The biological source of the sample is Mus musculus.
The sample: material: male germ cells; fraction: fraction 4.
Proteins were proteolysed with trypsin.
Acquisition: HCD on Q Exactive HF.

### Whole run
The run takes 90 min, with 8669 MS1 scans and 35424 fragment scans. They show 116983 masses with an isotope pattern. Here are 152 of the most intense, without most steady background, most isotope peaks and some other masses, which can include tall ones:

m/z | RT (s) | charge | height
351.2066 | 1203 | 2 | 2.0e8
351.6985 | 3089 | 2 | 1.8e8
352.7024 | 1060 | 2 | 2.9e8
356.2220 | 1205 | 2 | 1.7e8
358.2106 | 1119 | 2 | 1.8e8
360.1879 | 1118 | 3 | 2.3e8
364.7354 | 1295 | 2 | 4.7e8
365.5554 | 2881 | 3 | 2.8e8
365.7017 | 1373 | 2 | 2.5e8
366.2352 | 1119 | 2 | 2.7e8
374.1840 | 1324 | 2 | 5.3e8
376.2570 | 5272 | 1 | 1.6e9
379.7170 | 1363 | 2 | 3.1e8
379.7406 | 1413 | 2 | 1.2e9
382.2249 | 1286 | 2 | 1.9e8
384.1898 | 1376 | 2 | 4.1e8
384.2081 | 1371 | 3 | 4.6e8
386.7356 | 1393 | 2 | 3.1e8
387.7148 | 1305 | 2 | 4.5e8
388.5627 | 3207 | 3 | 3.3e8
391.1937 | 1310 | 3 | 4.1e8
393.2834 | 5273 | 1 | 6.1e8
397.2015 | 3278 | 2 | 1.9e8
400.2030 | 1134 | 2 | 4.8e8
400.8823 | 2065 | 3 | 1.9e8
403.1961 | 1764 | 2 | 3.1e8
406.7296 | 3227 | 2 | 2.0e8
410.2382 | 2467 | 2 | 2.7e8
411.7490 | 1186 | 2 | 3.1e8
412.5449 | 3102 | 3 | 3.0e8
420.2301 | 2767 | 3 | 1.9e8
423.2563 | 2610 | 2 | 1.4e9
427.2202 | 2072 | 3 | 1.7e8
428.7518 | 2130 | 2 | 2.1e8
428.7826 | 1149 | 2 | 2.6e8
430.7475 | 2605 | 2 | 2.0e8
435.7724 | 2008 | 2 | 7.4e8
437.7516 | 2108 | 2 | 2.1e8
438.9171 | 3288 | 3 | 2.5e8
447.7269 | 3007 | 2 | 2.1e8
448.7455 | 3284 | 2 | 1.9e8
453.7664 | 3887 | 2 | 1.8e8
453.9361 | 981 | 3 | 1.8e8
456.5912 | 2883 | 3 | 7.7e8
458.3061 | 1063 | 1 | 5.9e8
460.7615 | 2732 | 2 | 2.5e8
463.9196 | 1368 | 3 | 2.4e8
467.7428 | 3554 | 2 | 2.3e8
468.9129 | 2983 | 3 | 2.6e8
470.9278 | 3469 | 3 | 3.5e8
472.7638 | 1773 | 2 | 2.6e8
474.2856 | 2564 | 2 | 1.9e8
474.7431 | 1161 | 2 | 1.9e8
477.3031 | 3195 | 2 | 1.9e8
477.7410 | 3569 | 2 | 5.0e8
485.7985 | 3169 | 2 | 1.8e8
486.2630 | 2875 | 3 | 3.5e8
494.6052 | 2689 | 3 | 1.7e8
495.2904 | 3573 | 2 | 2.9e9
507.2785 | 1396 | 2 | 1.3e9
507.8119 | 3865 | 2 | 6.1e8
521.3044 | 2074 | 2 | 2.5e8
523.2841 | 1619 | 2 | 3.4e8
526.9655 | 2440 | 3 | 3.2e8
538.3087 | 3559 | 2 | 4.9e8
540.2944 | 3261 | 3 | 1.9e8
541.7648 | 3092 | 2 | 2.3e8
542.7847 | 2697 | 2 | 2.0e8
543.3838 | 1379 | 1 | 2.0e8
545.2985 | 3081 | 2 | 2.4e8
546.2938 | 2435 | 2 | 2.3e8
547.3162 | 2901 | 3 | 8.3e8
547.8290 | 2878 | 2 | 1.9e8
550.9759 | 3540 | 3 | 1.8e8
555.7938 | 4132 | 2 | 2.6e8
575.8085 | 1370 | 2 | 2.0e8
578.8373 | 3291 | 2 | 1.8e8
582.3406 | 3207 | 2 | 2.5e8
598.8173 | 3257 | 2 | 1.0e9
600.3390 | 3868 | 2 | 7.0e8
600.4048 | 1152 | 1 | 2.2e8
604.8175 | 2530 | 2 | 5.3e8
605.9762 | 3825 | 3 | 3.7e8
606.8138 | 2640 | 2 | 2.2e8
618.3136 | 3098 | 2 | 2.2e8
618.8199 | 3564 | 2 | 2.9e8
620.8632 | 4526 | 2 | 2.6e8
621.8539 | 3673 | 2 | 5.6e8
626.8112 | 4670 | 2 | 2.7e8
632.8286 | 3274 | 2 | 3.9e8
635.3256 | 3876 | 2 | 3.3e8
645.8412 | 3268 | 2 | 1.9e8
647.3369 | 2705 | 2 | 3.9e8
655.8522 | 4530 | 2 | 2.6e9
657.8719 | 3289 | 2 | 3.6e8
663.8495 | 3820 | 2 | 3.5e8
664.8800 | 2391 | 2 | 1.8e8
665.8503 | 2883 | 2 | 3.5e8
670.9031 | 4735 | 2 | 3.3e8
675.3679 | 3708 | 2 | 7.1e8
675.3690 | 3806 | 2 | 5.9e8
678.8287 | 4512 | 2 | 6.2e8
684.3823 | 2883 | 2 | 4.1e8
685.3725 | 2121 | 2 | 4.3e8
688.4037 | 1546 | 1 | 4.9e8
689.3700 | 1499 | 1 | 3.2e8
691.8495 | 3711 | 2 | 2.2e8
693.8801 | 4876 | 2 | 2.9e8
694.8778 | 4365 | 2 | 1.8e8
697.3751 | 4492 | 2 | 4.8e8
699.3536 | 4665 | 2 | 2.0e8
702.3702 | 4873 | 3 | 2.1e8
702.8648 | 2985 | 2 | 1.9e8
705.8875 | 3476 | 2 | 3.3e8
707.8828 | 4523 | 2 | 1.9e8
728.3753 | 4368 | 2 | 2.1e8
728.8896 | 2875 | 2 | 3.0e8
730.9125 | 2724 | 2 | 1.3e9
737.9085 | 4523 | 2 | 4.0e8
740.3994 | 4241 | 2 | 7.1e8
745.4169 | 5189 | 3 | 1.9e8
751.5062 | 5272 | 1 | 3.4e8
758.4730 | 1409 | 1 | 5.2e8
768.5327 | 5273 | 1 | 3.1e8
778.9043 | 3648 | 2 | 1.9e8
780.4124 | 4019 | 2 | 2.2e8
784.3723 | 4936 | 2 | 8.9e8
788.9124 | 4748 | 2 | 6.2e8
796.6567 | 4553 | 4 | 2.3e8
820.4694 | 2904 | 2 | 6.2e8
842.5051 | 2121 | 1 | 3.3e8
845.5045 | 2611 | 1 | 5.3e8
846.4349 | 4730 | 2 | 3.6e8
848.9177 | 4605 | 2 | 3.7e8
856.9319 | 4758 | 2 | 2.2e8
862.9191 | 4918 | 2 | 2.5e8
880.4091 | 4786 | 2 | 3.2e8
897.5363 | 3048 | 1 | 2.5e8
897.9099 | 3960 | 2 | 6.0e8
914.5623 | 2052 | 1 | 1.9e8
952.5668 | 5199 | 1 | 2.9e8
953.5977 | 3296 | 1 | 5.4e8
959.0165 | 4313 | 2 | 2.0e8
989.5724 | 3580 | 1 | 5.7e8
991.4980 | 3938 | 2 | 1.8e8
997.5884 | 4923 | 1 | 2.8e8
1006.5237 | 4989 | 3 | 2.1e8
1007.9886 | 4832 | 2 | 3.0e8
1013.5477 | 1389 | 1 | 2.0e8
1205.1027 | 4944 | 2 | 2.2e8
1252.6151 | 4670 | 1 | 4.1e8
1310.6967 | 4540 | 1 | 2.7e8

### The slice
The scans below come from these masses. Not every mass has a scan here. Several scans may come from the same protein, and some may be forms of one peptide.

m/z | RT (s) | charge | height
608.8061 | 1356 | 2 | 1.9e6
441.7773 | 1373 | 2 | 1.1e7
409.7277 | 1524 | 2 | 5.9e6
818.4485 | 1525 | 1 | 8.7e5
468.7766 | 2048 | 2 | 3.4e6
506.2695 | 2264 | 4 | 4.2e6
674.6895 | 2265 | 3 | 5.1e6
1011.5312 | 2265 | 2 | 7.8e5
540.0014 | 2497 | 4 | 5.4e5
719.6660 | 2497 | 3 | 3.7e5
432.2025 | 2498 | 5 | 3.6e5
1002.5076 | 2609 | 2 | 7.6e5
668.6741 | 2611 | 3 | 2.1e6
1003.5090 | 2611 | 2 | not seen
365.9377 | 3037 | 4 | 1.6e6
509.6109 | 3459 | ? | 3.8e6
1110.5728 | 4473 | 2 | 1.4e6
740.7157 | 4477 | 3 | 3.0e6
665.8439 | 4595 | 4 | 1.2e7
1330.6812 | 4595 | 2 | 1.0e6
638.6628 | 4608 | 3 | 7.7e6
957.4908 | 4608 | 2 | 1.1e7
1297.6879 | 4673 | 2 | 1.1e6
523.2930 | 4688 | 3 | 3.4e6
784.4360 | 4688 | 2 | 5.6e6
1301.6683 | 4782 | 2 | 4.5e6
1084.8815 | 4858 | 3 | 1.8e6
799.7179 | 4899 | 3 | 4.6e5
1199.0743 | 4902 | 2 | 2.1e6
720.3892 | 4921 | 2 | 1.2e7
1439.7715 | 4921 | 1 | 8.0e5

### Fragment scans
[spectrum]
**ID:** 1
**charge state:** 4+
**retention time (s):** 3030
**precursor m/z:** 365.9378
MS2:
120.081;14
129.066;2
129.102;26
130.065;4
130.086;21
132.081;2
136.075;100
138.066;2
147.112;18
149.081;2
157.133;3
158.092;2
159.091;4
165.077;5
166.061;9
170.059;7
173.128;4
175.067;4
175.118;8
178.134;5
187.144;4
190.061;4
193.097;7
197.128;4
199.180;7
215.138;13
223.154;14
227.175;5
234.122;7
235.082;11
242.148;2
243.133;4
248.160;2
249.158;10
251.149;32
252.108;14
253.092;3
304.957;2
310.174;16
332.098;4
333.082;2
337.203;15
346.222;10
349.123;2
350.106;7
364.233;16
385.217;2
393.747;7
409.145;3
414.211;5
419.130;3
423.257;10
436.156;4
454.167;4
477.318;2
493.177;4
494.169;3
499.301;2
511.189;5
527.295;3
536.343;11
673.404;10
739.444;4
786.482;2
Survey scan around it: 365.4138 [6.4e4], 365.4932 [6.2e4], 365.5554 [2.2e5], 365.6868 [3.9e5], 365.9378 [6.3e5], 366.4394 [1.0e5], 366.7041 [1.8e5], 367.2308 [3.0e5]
Ion assignments:
y(1) 147.11
y(2) 310.17
y(3) 423.26
y(4) 536.34
y(5) 673.40
y(5)++ 337.20
y(6) 786.48
y(6)++ 393.75
b(2) 252.11
b(4) 454.17
b(5) 511.19
y(1)-H2O 129.10
y(1)-NH3 130.09
b(2)-NH3 235.08
b(3)-H2O 349.12
b(3)-NH3 350.11
b(3)-H2O++ 175.07
b(4)-H2O 436.16
b(5)-H2O 493.18
b(5)-NH3 494.17
int. LL-CO 199.18
int. LH-CO 223.15
int. LL 227.18
int. LH 251.15
int. HD 253.09
int. LHL 364.23
int. YLH 414.21
int. LHLL 477.32
int. YLHL 527.30
Imm-Y 136.08
Peptide candidates:
- NHDSGYLHLLYK via the M+1 peak	near certain
Source protein: Nuclear pore complex protein Nup214 (Nup214, Q80U93)

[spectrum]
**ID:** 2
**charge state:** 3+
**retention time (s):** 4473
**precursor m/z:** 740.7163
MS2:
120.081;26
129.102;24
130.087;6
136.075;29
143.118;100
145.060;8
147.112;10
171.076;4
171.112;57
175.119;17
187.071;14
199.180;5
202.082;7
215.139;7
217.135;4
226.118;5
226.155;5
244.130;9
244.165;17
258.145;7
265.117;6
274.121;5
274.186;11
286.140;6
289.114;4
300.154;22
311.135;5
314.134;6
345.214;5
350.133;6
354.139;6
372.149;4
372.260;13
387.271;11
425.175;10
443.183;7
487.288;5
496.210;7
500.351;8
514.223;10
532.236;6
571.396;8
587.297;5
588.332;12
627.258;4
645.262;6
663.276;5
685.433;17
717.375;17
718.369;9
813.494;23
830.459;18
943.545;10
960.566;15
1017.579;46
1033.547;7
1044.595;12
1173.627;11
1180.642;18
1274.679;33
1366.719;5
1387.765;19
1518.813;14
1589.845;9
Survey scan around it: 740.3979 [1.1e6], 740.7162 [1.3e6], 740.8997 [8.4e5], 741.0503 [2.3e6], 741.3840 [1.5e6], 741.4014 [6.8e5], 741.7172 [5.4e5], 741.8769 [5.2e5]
Ion assignments:
y(1) 147.11
y(2) 244.17
y(3) 372.26
y(4) 487.29
y(5) 588.33
y(6) 717.38
y(7) 830.46
y(8) 943.55
y(9) 1044.60
y(10) 1173.63
y(11) 1274.68
y(12) 1387.77
y(13) 1518.81
y(14) 1589.85
b(2) 171.11
b(3) 258.15
y(1)-H2O 129.10
y(1)-NH3 130.09
y(2)-H2O 226.16
a(2) 143.12
int. SG 145.06
int. SGG 202.08
int. IT 215.14
int. DK 244.13
int. AAM 274.12
int. SGGS 289.11
Peptide candidates:
- AVSGGSTAAMITETIIETDKPK	near certain
Source protein: Coatomer subunit delta (Arcn1, Q5XJY5)

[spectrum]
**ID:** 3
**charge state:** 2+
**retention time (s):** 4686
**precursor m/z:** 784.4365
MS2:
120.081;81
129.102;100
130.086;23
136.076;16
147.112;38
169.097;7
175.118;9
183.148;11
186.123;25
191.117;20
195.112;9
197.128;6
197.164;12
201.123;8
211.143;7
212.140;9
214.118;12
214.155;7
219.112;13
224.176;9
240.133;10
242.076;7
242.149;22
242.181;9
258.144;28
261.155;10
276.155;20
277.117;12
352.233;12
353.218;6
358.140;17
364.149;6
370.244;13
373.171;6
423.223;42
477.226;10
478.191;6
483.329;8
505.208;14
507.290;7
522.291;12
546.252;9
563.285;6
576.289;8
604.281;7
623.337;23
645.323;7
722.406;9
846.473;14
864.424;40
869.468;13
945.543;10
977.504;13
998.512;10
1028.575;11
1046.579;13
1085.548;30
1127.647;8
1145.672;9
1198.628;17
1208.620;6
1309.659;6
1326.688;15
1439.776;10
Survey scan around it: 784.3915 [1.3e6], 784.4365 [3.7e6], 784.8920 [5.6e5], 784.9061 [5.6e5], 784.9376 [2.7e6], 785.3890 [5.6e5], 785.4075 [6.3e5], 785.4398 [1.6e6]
Ion assignments:
y(1) 147.11
y(2) 276.16
y(3) 423.22
y(4) 522.29
y(5) 623.34
y(6) 722.41
y(7) 869.47
y(8) 998.51
y(9) 1085.55
y(10) 1198.63
y(11) 1326.69
y(12) 1439.78
b(3) 370.24
b(4) 483.33
b(7) 846.47
b(8) 945.54
b(9) 1046.58
y(1)-H2O 129.10
y(1)-NH3 130.09
y(2)-H2O 258.14
y(11)-NH3 1309.66
b(2)-H2O 224.18
b(3)-H2O 352.23
b(3)-NH3 353.22
b(9)-H2O 1028.58
b(10)-H2O 1127.65
int. LS 201.12
int. LQ-CO 214.16
int. LQ 242.15
int. EF 277.12
int. SEF 364.15
Imm-F 120.08
Peptide candidates:
- KLQLSEFVTVFEK	near certain
Source protein: Triacylglycerol hydrolase DDHD2 (Ddhd2, Q80Y98)

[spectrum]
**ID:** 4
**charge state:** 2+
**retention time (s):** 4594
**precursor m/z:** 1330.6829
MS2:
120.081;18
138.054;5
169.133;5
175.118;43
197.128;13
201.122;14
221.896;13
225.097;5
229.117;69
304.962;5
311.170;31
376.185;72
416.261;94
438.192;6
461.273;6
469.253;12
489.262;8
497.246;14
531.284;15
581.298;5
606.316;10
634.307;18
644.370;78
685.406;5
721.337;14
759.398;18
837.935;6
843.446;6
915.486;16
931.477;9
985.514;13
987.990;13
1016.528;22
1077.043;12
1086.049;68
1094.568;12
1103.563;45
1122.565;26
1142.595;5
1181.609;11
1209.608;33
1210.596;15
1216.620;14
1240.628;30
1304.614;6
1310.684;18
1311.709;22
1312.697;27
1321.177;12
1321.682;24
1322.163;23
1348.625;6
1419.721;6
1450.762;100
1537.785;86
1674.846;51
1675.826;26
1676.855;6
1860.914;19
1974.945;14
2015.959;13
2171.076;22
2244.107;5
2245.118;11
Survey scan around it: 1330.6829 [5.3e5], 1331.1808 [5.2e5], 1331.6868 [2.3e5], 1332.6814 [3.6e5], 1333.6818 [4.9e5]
Ion assignments:
y(1) 175.12
y(3) 416.26
y(4) 531.28
y(5) 644.37
y(6) 759.40
y(8) 915.49
y(9) 1016.53
y(10) 1103.56
y(11) 1240.63
y(13) 1450.76
y(14) 1537.79
y(15) 1674.85
y(15)++ 837.94
y(16) 1860.91
y(17) 1974.95
y(17)++ 987.99
y(19) 2171.08
y(19)++ 1086.05
y(20)++ 1142.60
b(2) 229.12
b(3) 376.19
b(4) 489.26
b(8) 985.51
b(9) 1122.57
b(10) 1209.61
b(12) 1419.72
b(18) 2015.96
b(20) 2244.11
y(19)-H2O++ 1077.04
a(2) 201.12
a(4) 461.27
a(9) 1094.57
a(10) 1181.61
p-H2O++ 1321.18
p-NH3++ 1321.68
int. PV-CO 169.13
int. PV 197.13
int. HS 225.10
int. PVN 311.17
int. PVNW 497.25
int. PVNWH 634.31
int. PVNWHS 721.34
Imm-F 120.08
b(20) isotope 2245.12
Peptide candidates:
- VEFLPVNWHSPLHSTGVDIDLQR via the M+1 peak	near certain
Source protein: Triacylglycerol hydrolase DDHD2 (Ddhd2, Q80Y98)

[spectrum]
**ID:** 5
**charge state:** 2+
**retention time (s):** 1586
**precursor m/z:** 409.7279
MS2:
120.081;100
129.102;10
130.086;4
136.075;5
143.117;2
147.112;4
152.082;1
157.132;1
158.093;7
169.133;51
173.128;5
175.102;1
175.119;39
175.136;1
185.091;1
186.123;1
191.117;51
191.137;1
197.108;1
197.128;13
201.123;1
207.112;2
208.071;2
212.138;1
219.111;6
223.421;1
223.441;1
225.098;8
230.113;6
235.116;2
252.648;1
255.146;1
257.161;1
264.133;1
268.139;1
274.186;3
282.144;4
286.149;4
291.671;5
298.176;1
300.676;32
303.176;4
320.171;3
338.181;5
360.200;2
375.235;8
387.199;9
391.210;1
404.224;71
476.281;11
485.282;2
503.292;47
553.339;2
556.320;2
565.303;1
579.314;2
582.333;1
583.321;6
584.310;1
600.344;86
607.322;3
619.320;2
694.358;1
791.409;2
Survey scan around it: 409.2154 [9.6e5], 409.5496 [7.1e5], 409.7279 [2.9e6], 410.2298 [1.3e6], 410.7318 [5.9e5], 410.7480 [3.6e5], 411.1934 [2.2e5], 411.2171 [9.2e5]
Ion assignments:
y(1) 175.12
y(2) 303.18
y(3) 404.22
y(4) 503.29
y(5) 600.34
y(5)++ 300.68
b(2) 219.11
y(1)-NH3 158.09
y(2)-NH3 286.15
y(3)-NH3 387.20
y(4)-H2O 485.28
y(5)-H2O 582.33
y(5)-NH3 583.32
y(5)-H2O++ 291.67
a(2) 191.12
int. PV-CO 169.13
int. VT-CO 173.13
int. PV 197.13
int. VT 201.12
int. TQ 230.11
int. PVT 298.18
Imm-F 120.08
Peptide candidates:
- AFPVTQR	near certain
Source protein: PNMA family member 6E (Pnma6e, A0A140LIU8)

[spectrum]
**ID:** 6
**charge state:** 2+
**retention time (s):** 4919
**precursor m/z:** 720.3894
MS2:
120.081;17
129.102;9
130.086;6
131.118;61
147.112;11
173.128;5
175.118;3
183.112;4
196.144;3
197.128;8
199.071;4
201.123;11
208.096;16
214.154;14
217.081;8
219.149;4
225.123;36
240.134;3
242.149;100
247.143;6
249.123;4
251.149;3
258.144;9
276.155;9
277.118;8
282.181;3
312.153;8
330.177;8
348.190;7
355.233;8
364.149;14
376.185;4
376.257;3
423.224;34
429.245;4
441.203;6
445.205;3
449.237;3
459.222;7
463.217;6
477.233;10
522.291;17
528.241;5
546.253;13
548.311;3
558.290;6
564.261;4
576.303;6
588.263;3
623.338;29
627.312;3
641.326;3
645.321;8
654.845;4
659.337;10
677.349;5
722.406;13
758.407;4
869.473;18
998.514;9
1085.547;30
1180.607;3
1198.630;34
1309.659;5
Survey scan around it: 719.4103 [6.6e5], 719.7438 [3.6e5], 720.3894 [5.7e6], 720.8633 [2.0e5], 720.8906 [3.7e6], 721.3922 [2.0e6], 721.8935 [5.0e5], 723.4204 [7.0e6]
Relative to scan 3, the neutral mass is about 128.09 Da lighter. Recurring here: scan 3's y(3), y(4), y(5), y(6), y(7), y(8), y(9) and y(10). Moved by the same mass: that scan's b(3) to 242.15 (b(2) here), b(4) to 355.23 (b(3) here).
Ion assignments:
y(1) 147.11
y(2) 276.16
y(3) 423.22
y(4) 522.29
y(5) 623.34
y(6) 722.41
y(7) 869.47
y(8) 998.51
y(9) 1085.55
y(10) 1198.63
b(2) 242.15
b(3) 355.23
y(1)-H2O 129.10
y(1)-NH3 130.09
y(2)-H2O 258.14
y(11)-NH3 1309.66
y(11)-H2O++ 654.85
b(2)-NH3 225.12
a(2) 214.15
int. LS-CO 173.13
int. LS-H2O 183.11
int. SE-H2O 199.07
int. LS 201.12
int. SE 217.08
int. FV-CO 219.15
int. FV 247.14
int. EF-CO 249.12
int. EF 277.12
int. FVT 348.19
int. SEF 364.15
int. EFV 376.19
int. SEFV 463.22
int. LSEF 477.23
Imm-F 120.08
Peptide candidates:
- LQLSEFVTVFEK	near certain
Source protein: Triacylglycerol hydrolase DDHD2 (Ddhd2, Q80Y98)

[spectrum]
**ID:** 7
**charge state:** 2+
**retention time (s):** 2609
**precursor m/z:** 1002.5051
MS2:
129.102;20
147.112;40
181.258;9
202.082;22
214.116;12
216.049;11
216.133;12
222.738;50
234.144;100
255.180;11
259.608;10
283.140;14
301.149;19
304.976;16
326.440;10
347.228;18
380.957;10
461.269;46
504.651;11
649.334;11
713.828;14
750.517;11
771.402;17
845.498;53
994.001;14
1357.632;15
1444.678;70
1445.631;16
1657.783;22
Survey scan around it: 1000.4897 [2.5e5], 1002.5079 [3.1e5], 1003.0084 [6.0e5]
Ion assignments:
y(1) 147.11
y(2) 234.14
y(3) 347.23
y(4) 461.27
b(2) 202.08
b(3) 301.15
b(7) 771.40
b(14) 1444.68
b(16) 1657.78
y(1)-H2O 129.10
y(2)-H2O 216.13
b(3)-H2O 283.14
p-NH3++ 994.00
int. VN 214.12
Peptide candidates:
- NSVSINRPAMSASEVNISK	very likely
Source protein: Triacylglycerol hydrolase DDHD2 (Ddhd2, Q80Y98)

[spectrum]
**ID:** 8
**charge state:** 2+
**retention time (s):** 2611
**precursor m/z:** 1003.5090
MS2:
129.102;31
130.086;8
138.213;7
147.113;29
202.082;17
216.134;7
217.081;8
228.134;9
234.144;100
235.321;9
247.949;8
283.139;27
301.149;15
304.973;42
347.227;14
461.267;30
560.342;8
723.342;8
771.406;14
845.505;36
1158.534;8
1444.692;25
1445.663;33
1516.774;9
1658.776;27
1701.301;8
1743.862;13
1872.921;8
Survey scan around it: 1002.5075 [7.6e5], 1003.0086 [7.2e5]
Ion assignments:
y(1) 147.11
y(2) 234.14
y(3) 347.23
y(4) 461.27
y(5) 560.34
b(2) 202.08
b(3) 301.15
b(7) 771.41
b(14) 1444.69
y(1)-H2O 129.10
y(1)-NH3 130.09
y(2)-H2O 216.13
y(18)-NH3 1872.92
b(3)-H2O 283.14
int. SE 217.08
int. IN 228.13
Peptide candidates:
- NSVSINRPAMSASEVNISK via the M+2 peak	very likely
Source protein: Triacylglycerol hydrolase DDHD2 (Ddhd2, Q80Y98)

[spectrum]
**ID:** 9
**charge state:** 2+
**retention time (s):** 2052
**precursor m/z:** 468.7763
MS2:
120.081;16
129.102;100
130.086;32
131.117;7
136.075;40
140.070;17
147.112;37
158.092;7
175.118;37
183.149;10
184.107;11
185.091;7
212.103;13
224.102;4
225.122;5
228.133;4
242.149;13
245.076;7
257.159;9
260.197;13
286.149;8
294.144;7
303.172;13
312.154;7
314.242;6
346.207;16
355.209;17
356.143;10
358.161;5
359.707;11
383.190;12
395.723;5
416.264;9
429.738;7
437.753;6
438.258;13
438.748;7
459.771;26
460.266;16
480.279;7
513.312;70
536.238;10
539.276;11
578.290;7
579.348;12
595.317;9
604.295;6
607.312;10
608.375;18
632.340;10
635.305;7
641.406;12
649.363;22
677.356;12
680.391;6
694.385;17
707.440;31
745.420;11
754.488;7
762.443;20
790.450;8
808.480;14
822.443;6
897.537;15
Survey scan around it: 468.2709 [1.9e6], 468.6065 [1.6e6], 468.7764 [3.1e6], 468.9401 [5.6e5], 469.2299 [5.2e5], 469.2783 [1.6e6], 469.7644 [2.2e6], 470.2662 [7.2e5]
Ion assignments:
y(1) 147.11
y(2) 260.20
y(5) 579.35
y(6) 707.44
y(7) 808.48
b(6) 677.36
b(7) 790.45
b(7)++ 395.72
y(1)-H2O 129.10
y(1)-NH3 130.09
b(2)-H2O 212.10
a(6) 649.36
a(7) 762.44
p-H2O++ 459.77
p-NH3++ 460.27
Imm-F 120.08
Peptide candidates:
- QTKATFLK	near certain
Source protein: 26S proteasome regulatory subunit 6A (Psmc3, O88685)

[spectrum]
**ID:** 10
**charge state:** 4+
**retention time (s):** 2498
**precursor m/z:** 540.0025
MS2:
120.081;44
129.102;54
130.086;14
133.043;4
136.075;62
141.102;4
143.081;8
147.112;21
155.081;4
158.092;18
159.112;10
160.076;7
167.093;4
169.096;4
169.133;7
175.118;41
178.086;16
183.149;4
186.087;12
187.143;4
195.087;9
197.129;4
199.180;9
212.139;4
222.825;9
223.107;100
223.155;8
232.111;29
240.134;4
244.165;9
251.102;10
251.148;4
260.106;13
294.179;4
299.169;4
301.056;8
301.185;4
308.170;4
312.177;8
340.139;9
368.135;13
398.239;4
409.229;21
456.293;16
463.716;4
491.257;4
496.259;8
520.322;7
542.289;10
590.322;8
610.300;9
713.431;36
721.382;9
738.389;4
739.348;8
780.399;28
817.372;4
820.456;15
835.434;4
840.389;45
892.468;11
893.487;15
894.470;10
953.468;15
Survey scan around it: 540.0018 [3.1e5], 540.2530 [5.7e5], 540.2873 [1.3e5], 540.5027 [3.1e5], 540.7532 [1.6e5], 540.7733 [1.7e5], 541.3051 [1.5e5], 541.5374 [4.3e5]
Ion assignments:
y(1) 175.12
y(2) 312.18
y(3) 409.23
y(4) 496.26
y(5) 610.30
y(6) 739.35
y(7) 840.39
y(8) 953.47
b(2) 251.10
y(1)-NH3 158.09
a(2) 223.11
int. GH-CO 167.09
int. GH 195.09
int. HI-CO 223.16
int. HI 251.15
Imm-F 120.08
Imm-Y 136.08
Peptide candidates:
- SYFGHGMLSSHITENSPHR	near certain
Source protein: Dynein axonemal assembly factor 9 (Dnaaf9, Q7TT23)

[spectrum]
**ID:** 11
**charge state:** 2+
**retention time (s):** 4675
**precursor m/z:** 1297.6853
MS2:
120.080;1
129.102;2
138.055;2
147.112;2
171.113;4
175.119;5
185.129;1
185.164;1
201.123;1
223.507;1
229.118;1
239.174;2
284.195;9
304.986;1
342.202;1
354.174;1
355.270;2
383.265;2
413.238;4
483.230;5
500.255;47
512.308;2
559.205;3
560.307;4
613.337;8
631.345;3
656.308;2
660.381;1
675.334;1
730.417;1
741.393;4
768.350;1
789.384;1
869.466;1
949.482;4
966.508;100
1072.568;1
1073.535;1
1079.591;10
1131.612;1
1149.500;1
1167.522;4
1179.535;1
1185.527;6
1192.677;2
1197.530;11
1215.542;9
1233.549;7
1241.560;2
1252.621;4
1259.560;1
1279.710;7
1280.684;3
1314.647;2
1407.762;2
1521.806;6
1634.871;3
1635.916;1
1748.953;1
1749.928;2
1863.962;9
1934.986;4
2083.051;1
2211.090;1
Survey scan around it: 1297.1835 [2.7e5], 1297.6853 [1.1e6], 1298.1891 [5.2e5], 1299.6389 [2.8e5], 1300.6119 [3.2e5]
Ion assignments:
y(1) 175.12
y(4) 500.26
y(5) 613.34
y(6) 741.39
y(7) 869.47
y(8) 966.51
y(9) 1079.59
y(10) 1192.68
y(11) 1279.71
y(12) 1407.76
y(13) 1521.81
y(14) 1634.87
y(15) 1749.93
y(16) 1863.96
y(17) 1934.99
y(19) 2211.09
b(2) 171.11
b(3) 284.20
b(4) 383.27
b(5) 512.31
b(7) 730.42
b(10) 1072.57
b(12) 1314.65
y(4)-NH3 483.23
y(8)-NH3 949.48
y(11)-H2O++ 631.35
a(4) 355.27
int. AL 185.13
int. SL 201.12
int. VE 229.12
int. LVE 342.20
int. PQQ 354.17
int. ALVE 413.24
Imm-F 120.08
Peptide candidates:
- VALVEFANN(+0.98)LNQSLIPQQIPNNR via the M+1 peak	toss-up
- VALVEFAN(+0.98)NLNQSLIPQQIPNNR via the M+1 peak	long shot
- VALVEFADNLNQSLIPQQIPNNR via the M+1 peak	long shot
Source protein: PNMA family member 6E (Pnma6e, A0A140LIU8)

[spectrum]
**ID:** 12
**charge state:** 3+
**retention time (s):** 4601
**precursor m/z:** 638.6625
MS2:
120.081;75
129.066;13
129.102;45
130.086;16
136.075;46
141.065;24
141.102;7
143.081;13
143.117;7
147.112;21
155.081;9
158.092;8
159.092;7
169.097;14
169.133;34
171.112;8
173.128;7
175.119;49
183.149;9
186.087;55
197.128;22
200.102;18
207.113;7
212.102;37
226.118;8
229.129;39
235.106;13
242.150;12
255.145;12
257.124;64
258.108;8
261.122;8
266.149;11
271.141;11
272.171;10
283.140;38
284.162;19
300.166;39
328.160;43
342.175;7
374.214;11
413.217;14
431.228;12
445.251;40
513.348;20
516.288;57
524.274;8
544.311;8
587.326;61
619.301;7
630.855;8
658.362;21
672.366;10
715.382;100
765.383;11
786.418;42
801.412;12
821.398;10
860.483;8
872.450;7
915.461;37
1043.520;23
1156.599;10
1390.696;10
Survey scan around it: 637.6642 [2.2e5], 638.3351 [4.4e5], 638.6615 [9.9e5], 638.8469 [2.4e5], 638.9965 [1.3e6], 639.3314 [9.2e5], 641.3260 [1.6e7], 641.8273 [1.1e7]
Ion assignments:
y(1) 175.12
y(3) 374.21
y(4) 445.25
y(5) 516.29
y(6) 587.33
y(7) 658.36
y(8) 715.38
y(9) 786.42
y(10) 915.46
y(11) 1043.52
y(12) 1156.60
y(14) 1390.70
b(3) 186.09
b(4) 257.12
b(5) 328.16
y(2)-NH3 229.13
a(3) 158.09
a(5) 300.17
int. GA 129.07
int. AP-CO 141.10
int. AA 143.08
int. AP 169.10
int. PV-CO 169.13
int. PV 197.13
int. AQ 200.10
int. SF-CO 207.11
int. SF 235.11
int. LQ 242.15
int. QE 258.11
int. PVS-H2O 266.15
int. AAQ 271.14
int. PVS 284.16
int. AAAQ 342.18
int. PVSF 431.23
int. PVSFL 544.31
int. PVSFLQ 672.37
Imm-F 120.08
Peptide candidates:
- GGAAAPVSFLQEAGAAAAQAR	near certain
Source protein: PNMA family member 6E (Pnma6e, A0A140LIU8)

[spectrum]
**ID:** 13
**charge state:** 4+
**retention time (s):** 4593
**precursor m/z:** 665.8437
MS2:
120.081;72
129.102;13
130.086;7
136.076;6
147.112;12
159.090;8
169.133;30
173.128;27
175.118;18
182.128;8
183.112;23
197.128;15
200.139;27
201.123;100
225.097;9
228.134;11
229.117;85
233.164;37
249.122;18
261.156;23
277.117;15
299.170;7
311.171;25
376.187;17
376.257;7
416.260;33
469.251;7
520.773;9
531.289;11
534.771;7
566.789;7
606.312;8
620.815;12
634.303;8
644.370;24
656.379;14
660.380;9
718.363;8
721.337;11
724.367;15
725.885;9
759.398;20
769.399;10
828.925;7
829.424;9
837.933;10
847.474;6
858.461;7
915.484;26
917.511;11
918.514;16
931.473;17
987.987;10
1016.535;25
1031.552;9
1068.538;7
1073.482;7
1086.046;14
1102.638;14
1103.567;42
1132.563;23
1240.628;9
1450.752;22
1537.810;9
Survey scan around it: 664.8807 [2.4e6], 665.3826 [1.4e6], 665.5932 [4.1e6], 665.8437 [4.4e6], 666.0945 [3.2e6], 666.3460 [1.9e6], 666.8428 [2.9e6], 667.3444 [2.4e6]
Ion assignments:
y(1) 175.12
y(3) 416.26
y(4) 531.29
y(5) 644.37
y(6) 759.40
y(7) 858.46
y(8) 915.48
y(9) 1016.54
y(10) 1103.57
y(11) 1240.63
y(11)++ 620.82
y(13) 1450.75
y(13)++ 725.89
y(14) 1537.81
y(14)++ 769.40
y(15)++ 837.93
y(17)++ 987.99
y(19)++ 1086.05
y(19)+++ 724.37
b(2) 229.12
b(3) 376.19
y(15)-H2O++ 828.93
y(15)-NH3++ 829.42
a(2) 201.12
int. PV-CO 169.13
int. PV 197.13
int. HS 225.10
int. FL-CO 233.16
int. EF-CO 249.12
int. FL 261.16
int. EF 277.12
int. PVN 311.17
int. PVNWH 634.30
int. PVNWHS 721.34
Imm-F 120.08
Imm-W 159.09
Peptide candidates:
- VEFLPVNWHSPLHSTGVDIDLQR via the M+1 peak	near certain
Source protein: Triacylglycerol hydrolase DDHD2 (Ddhd2, Q80Y98)

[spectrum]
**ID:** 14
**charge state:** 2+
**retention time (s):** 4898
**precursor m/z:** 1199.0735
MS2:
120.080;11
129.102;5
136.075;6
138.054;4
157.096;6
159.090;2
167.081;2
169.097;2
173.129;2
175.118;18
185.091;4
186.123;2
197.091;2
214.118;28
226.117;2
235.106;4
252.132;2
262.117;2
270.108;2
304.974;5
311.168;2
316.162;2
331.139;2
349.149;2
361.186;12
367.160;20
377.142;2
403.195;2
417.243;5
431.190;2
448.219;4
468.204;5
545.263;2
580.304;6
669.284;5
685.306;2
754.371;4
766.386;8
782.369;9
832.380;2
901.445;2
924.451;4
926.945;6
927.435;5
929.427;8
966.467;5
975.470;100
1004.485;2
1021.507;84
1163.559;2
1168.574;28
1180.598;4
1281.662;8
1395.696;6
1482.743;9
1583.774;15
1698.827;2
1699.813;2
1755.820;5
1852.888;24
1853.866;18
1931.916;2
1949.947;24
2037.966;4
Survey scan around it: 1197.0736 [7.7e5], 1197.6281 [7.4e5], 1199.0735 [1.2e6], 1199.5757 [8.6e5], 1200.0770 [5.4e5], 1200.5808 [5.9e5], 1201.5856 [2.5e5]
Ion assignments:
y(1) 175.12
y(3) 417.24
y(4) 580.30
y(5) 766.39
y(7) 924.45
y(8) 1021.51
y(9) 1168.57
y(10) 1281.66
y(11) 1395.70
y(12) 1482.74
y(13) 1583.77
y(14) 1698.83
y(15) 1755.82
y(16) 1852.89
y(16)++ 926.95
y(17) 1949.95
y(17)++ 975.47
b(2) 214.12
b(3) 361.19
b(4) 448.22
b(5) 545.26
y(8)-NH3 1004.49
y(17)-H2O 1931.92
y(17)-H2O++ 966.47
b(2)-NH3 197.09
b(4)-NH3 431.19
a(2) 186.12
int. SP-CO 157.10
int. SP-H2O 167.08
int. SP 185.09
int. FS 235.11
int. PPG 252.13
int. NF 262.12
int. PGD 270.11
int. NFS-H2O 331.14
int. NFS 349.15
int. PPGD 367.16
int. FPGT 403.20
int. PPGDT 468.20
Imm-F 120.08
Imm-Y 136.08
Imm-W 159.09
Peptide candidates:
- VNFSPPGDTSNLFPGTWYLER	near certain
Source protein: Hydroxymethylglutaryl-CoA synthase, mitochondrial (Hmgcs2, P54869)

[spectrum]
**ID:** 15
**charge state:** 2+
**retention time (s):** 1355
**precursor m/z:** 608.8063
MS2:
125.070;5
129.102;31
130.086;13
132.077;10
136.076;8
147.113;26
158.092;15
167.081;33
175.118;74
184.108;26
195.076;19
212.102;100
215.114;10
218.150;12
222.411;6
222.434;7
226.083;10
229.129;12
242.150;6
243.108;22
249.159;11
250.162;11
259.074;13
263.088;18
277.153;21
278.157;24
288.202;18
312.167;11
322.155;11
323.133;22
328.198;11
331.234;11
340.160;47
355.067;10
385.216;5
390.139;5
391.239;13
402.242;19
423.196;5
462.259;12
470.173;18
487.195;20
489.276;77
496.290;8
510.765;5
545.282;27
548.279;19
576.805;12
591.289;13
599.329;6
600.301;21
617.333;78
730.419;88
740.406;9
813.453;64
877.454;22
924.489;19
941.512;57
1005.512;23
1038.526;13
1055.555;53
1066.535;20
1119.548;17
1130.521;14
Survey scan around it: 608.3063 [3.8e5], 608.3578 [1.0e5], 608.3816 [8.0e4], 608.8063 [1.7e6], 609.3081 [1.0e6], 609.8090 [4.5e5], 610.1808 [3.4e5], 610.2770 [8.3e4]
Ion assignments:
y(1) 175.12
y(2) 288.20
y(3) 402.24
y(4) 489.28
y(5) 617.33
y(6) 730.42
y(7) 877.45
y(8) 1005.51
y(9) 1119.55
b(2) 212.10
b(3) 340.16
b(4) 487.20
y(1)-NH3 158.09
y(3)-NH3 385.22
y(5)-H2O 599.33
y(7)-CH4SO 813.45
y(8)-CH4SO 941.51
y(9)-CH4SO 1055.56
b(2)-NH3 195.08
b(3)-NH3 323.13
b(4)-CH4SO 423.20
b(4)-NH3 470.17
a(2) 184.11
a(3) 312.17
p-CH4SO++ 576.81
int. NQ-CO 215.11
int. LQ 242.15
int. NQ 243.11
Peptide candidates:
- PNQM(+15.99)LQSNLR	near certain
Source protein: PNMA family member 6E (Pnma6e, A0A140LIU8)

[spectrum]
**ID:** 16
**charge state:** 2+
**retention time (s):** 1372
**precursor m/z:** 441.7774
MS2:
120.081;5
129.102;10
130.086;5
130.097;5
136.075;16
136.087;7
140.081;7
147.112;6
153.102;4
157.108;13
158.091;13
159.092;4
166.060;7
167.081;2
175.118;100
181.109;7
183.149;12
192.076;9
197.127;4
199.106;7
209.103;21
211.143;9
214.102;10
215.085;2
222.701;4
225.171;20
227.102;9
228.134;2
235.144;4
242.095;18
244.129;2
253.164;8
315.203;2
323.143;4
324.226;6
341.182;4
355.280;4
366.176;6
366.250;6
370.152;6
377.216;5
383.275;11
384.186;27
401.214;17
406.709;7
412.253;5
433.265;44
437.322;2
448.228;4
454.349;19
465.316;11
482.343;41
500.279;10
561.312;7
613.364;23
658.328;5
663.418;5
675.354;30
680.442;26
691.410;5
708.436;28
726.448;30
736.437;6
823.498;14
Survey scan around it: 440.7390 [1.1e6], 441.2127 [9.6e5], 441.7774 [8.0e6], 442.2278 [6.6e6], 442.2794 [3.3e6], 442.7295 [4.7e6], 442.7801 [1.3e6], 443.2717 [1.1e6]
Ion assignments:
y(1) 175.12
y(3) 401.21
y(4) 500.28
y(5) 613.36
y(6) 726.45
b(3) 383.28
b(4) 482.34
b(6) 708.44
y(1)-H2O 157.11
y(1)-NH3 158.09
y(3)-NH3 384.19
b(2)-NH3 253.16
b(3)-NH3 366.25
b(4)-NH3 465.32
b(6)-NH3 691.41
a(3) 355.28
a(4) 454.35
a(6) 680.44
p-NH3++ 433.27
int. VP 197.13
int. PE-CO 199.11
int. PE 227.10
Peptide candidates:
- RLIVPER	near certain
Source protein: Nuclear pore complex protein Nup214 (Nup214, Q80U93)
Likely co-fragmented peptide: AHNIWSR [z=2] - b(2) 209.10, b(3) 323.14, y(3) 448.23, y(4) 561.31, y(5) 675.35

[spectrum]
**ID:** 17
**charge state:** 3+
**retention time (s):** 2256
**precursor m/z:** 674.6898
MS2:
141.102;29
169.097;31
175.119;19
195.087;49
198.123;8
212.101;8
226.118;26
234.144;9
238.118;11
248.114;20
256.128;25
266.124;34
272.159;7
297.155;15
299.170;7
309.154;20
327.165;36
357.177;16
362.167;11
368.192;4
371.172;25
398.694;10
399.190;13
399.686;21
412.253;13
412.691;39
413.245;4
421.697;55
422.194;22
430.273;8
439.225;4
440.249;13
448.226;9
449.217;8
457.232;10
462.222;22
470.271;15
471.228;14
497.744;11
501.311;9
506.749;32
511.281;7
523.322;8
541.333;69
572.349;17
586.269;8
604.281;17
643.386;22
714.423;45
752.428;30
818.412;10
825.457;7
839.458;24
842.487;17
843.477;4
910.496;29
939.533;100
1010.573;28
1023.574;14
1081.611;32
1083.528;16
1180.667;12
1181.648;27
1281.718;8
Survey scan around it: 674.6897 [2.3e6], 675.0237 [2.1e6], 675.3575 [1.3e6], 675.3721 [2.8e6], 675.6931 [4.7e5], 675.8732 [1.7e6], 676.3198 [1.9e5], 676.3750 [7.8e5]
Ion assignments:
y(1) 175.12
y(4) 430.27
y(5) 501.31
y(6) 572.35
y(7) 643.39
y(8) 714.42
y(9) 842.49
y(10) 939.53
y(10)++ 470.27
y(11) 1010.57
y(12) 1081.61
y(13) 1180.67
y(14) 1281.72
b(2) 195.09
b(3) 266.12
b(7) 604.28
b(8)++ 371.17
b(9)++ 421.70
b(10)++ 471.23
b(11)++ 506.75
b(12) 1083.53
y(4)-NH3 413.25
y(9)-NH3 825.46
b(3)-H2O 248.11
b(7)-H2O 586.27
b(8)-H2O++ 362.17
b(9)-H2O++ 412.69
b(10)-H2O++ 462.22
b(11)-H2O++ 497.74
int. AP-CO 141.10
int. AP 169.10
int. PQ-CO 198.12
int. PQ 226.12
int. TVA 272.16
int. APQ 297.16
int. AAPQ 368.19
int. PQAAA 439.23
Peptide candidates:
- HGAPGPSHTVAAPQAAAAAALR	near certain
Source protein: Nuclear pore complex protein Nup214 (Nup214, Q80U93)

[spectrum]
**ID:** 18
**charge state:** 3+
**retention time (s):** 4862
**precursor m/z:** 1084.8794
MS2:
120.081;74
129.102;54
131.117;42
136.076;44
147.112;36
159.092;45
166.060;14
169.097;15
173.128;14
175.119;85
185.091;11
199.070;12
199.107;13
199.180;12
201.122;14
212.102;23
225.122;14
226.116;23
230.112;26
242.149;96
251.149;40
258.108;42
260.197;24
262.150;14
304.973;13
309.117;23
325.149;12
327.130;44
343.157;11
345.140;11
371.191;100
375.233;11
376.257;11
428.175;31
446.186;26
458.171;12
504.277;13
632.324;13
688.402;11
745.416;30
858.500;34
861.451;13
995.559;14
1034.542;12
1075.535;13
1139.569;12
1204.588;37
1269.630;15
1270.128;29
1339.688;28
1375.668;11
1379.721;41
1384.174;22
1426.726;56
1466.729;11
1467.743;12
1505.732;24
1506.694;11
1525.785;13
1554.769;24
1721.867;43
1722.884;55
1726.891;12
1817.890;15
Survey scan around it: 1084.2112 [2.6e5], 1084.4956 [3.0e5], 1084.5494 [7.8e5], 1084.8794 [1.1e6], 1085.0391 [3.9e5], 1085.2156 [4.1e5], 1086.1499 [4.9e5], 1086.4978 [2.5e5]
Ion assignments:
y(1) 175.12
y(2) 262.15
y(3) 375.23
y(4) 504.28
y(6) 745.42
y(7) 858.50
y(8) 995.56
y(11) 1339.69
y(12) 1426.73
y(13) 1525.79
y(22)++ 1269.63
y(24)++ 1384.17
b(2) 242.15
b(3) 371.19
y(24)-NH3++ 1375.67
b(2)-NH3 225.12
int. QES-H2O 327.13
int. QES 345.14
y(22)++ isotope 1270.13
Peptide candidates:
- IQELTQMLQESHSSLVSTNEHLLQELSR via the M+2 peak	very likely
Source protein: Centrosomal protein of 72 kDa (Cep72, Q9D3R3)

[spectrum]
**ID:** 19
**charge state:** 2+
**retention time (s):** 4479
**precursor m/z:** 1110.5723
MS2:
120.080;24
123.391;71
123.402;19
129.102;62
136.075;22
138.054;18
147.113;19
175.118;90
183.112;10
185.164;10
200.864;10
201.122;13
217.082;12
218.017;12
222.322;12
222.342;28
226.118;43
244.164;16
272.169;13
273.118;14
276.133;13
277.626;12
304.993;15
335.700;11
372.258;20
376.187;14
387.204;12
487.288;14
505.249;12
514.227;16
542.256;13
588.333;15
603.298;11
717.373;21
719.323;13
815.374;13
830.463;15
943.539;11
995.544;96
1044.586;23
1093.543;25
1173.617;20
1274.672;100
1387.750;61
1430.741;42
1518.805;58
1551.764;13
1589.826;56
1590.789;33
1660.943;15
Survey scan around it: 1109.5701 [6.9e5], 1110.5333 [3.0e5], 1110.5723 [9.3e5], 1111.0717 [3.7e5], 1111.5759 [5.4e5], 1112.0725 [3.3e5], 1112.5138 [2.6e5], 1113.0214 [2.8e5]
Same neutral mass as scan 2, at another charge and at about the same time. The peaks in common include scan 2's y(7), y(8), y(9), y(10), y(11), y(12), y(13) and y(14).
Ion assignments:
y(1) 147.11
y(2) 244.16
y(3) 372.26
y(4) 487.29
y(5) 588.33
y(6) 717.37
y(7) 830.46
y(8) 943.54
y(9) 1044.59
y(10) 1173.62
y(11) 1274.67
y(12) 1387.75
y(13) 1518.81
y(14) 1589.83
y(1)-H2O 129.10
b(7)-H2O 542.26
b(10)-H2O 815.37
int. AAMI 387.20
Peptide candidates:
- AVSGGSTAAMITETIIETDKPK	near certain
Source protein: Coatomer subunit delta (Arcn1, Q5XJY5)

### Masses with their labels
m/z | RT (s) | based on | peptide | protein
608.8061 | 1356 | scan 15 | PNQM(+15.99)LQSNLR | Pnma6e
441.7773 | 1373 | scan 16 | RLIVPER | Nup214
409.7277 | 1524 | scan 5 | AFPVTQR | Pnma6e
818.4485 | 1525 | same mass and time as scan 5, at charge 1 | AFPVTQR | Pnma6e
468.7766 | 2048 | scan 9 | QTKATFLK | Psmc3
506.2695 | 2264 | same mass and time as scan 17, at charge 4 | HGAPGPSHTVAAPQAAAAAALR | Nup214
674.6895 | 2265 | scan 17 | HGAPGPSHTVAAPQAAAAAALR | Nup214
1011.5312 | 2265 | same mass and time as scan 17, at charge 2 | HGAPGPSHTVAAPQAAAAAALR | Nup214
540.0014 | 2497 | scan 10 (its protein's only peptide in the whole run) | SYFGHGMLSSHITENSPHR | Dnaaf9 (rests on one peptide)
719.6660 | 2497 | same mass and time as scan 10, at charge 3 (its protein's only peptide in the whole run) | SYFGHGMLSSHITENSPHR | Dnaaf9 (rests on one peptide)
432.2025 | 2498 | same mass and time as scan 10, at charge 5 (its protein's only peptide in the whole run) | SYFGHGMLSSHITENSPHR | Dnaaf9 (rests on one peptide)
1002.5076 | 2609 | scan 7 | NSVSINRPAMSASEVNISK | Ddhd2
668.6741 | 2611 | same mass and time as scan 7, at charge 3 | NSVSINRPAMSASEVNISK | Ddhd2
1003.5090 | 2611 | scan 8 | NSVSINRPAMSASEVNISK via the M+2 peak | Ddhd2
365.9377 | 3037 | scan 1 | NHDSGYLHLLYK via the M+1 peak | Nup214
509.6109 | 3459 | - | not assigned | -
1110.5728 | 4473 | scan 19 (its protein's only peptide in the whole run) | AVSGGSTAAMITETIIETDKPK | Arcn1 (rests on one peptide)
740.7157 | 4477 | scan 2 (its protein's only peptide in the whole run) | AVSGGSTAAMITETIIETDKPK | Arcn1 (rests on one peptide)
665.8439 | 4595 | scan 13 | VEFLPVNWHSPLHSTGVDIDLQR via the M+1 peak | Ddhd2
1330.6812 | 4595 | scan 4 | VEFLPVNWHSPLHSTGVDIDLQR via the M+1 peak | Ddhd2
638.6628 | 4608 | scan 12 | GGAAAPVSFLQEAGAAAAQAR | Pnma6e
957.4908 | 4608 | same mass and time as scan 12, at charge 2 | GGAAAPVSFLQEAGAAAAQAR | Pnma6e
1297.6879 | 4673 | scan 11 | VALVEFANN(+0.98)LNQSLIPQQIPNNR via the M+1 peak (uncertain) | Pnma6e
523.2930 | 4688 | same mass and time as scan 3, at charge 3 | KLQLSEFVTVFEK | Ddhd2
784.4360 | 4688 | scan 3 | KLQLSEFVTVFEK | Ddhd2
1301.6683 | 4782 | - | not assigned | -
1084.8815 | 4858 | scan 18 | IQELTQMLQESHSSLVSTNEHLLQELSR via the M+2 peak | Cep72
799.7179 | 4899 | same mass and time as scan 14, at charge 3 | VNFSPPGDTSNLFPGTWYLER | Hmgcs2
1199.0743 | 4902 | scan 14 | VNFSPPGDTSNLFPGTWYLER | Hmgcs2
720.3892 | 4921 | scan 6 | LQLSEFVTVFEK | Ddhd2
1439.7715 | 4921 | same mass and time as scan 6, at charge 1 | LQLSEFVTVFEK | Ddhd2

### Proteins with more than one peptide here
- Scans 1, 16 and 17: 3 peptides of Nuclear pore complex protein Nup214 (Nup214, Q80U93). These scans cover residues 783-794, 842-848 and 1083-1104 of its 2085 residues.
- Scans 3, 4, 6, 7, 8 and 13: 4 peptides of Triacylglycerol hydrolase DDHD2 (Ddhd2, Q80Y98). These scans cover residues 265-287, 396-408 and 446-464 of its 699 residues.
- Scans 5, 11, 12 and 15: 4 peptides of PNMA family member 6E (Pnma6e, A0A140LIU8). These scans cover residues 72-94, 181-201, 578-587 and 696-702 of its 765 residues.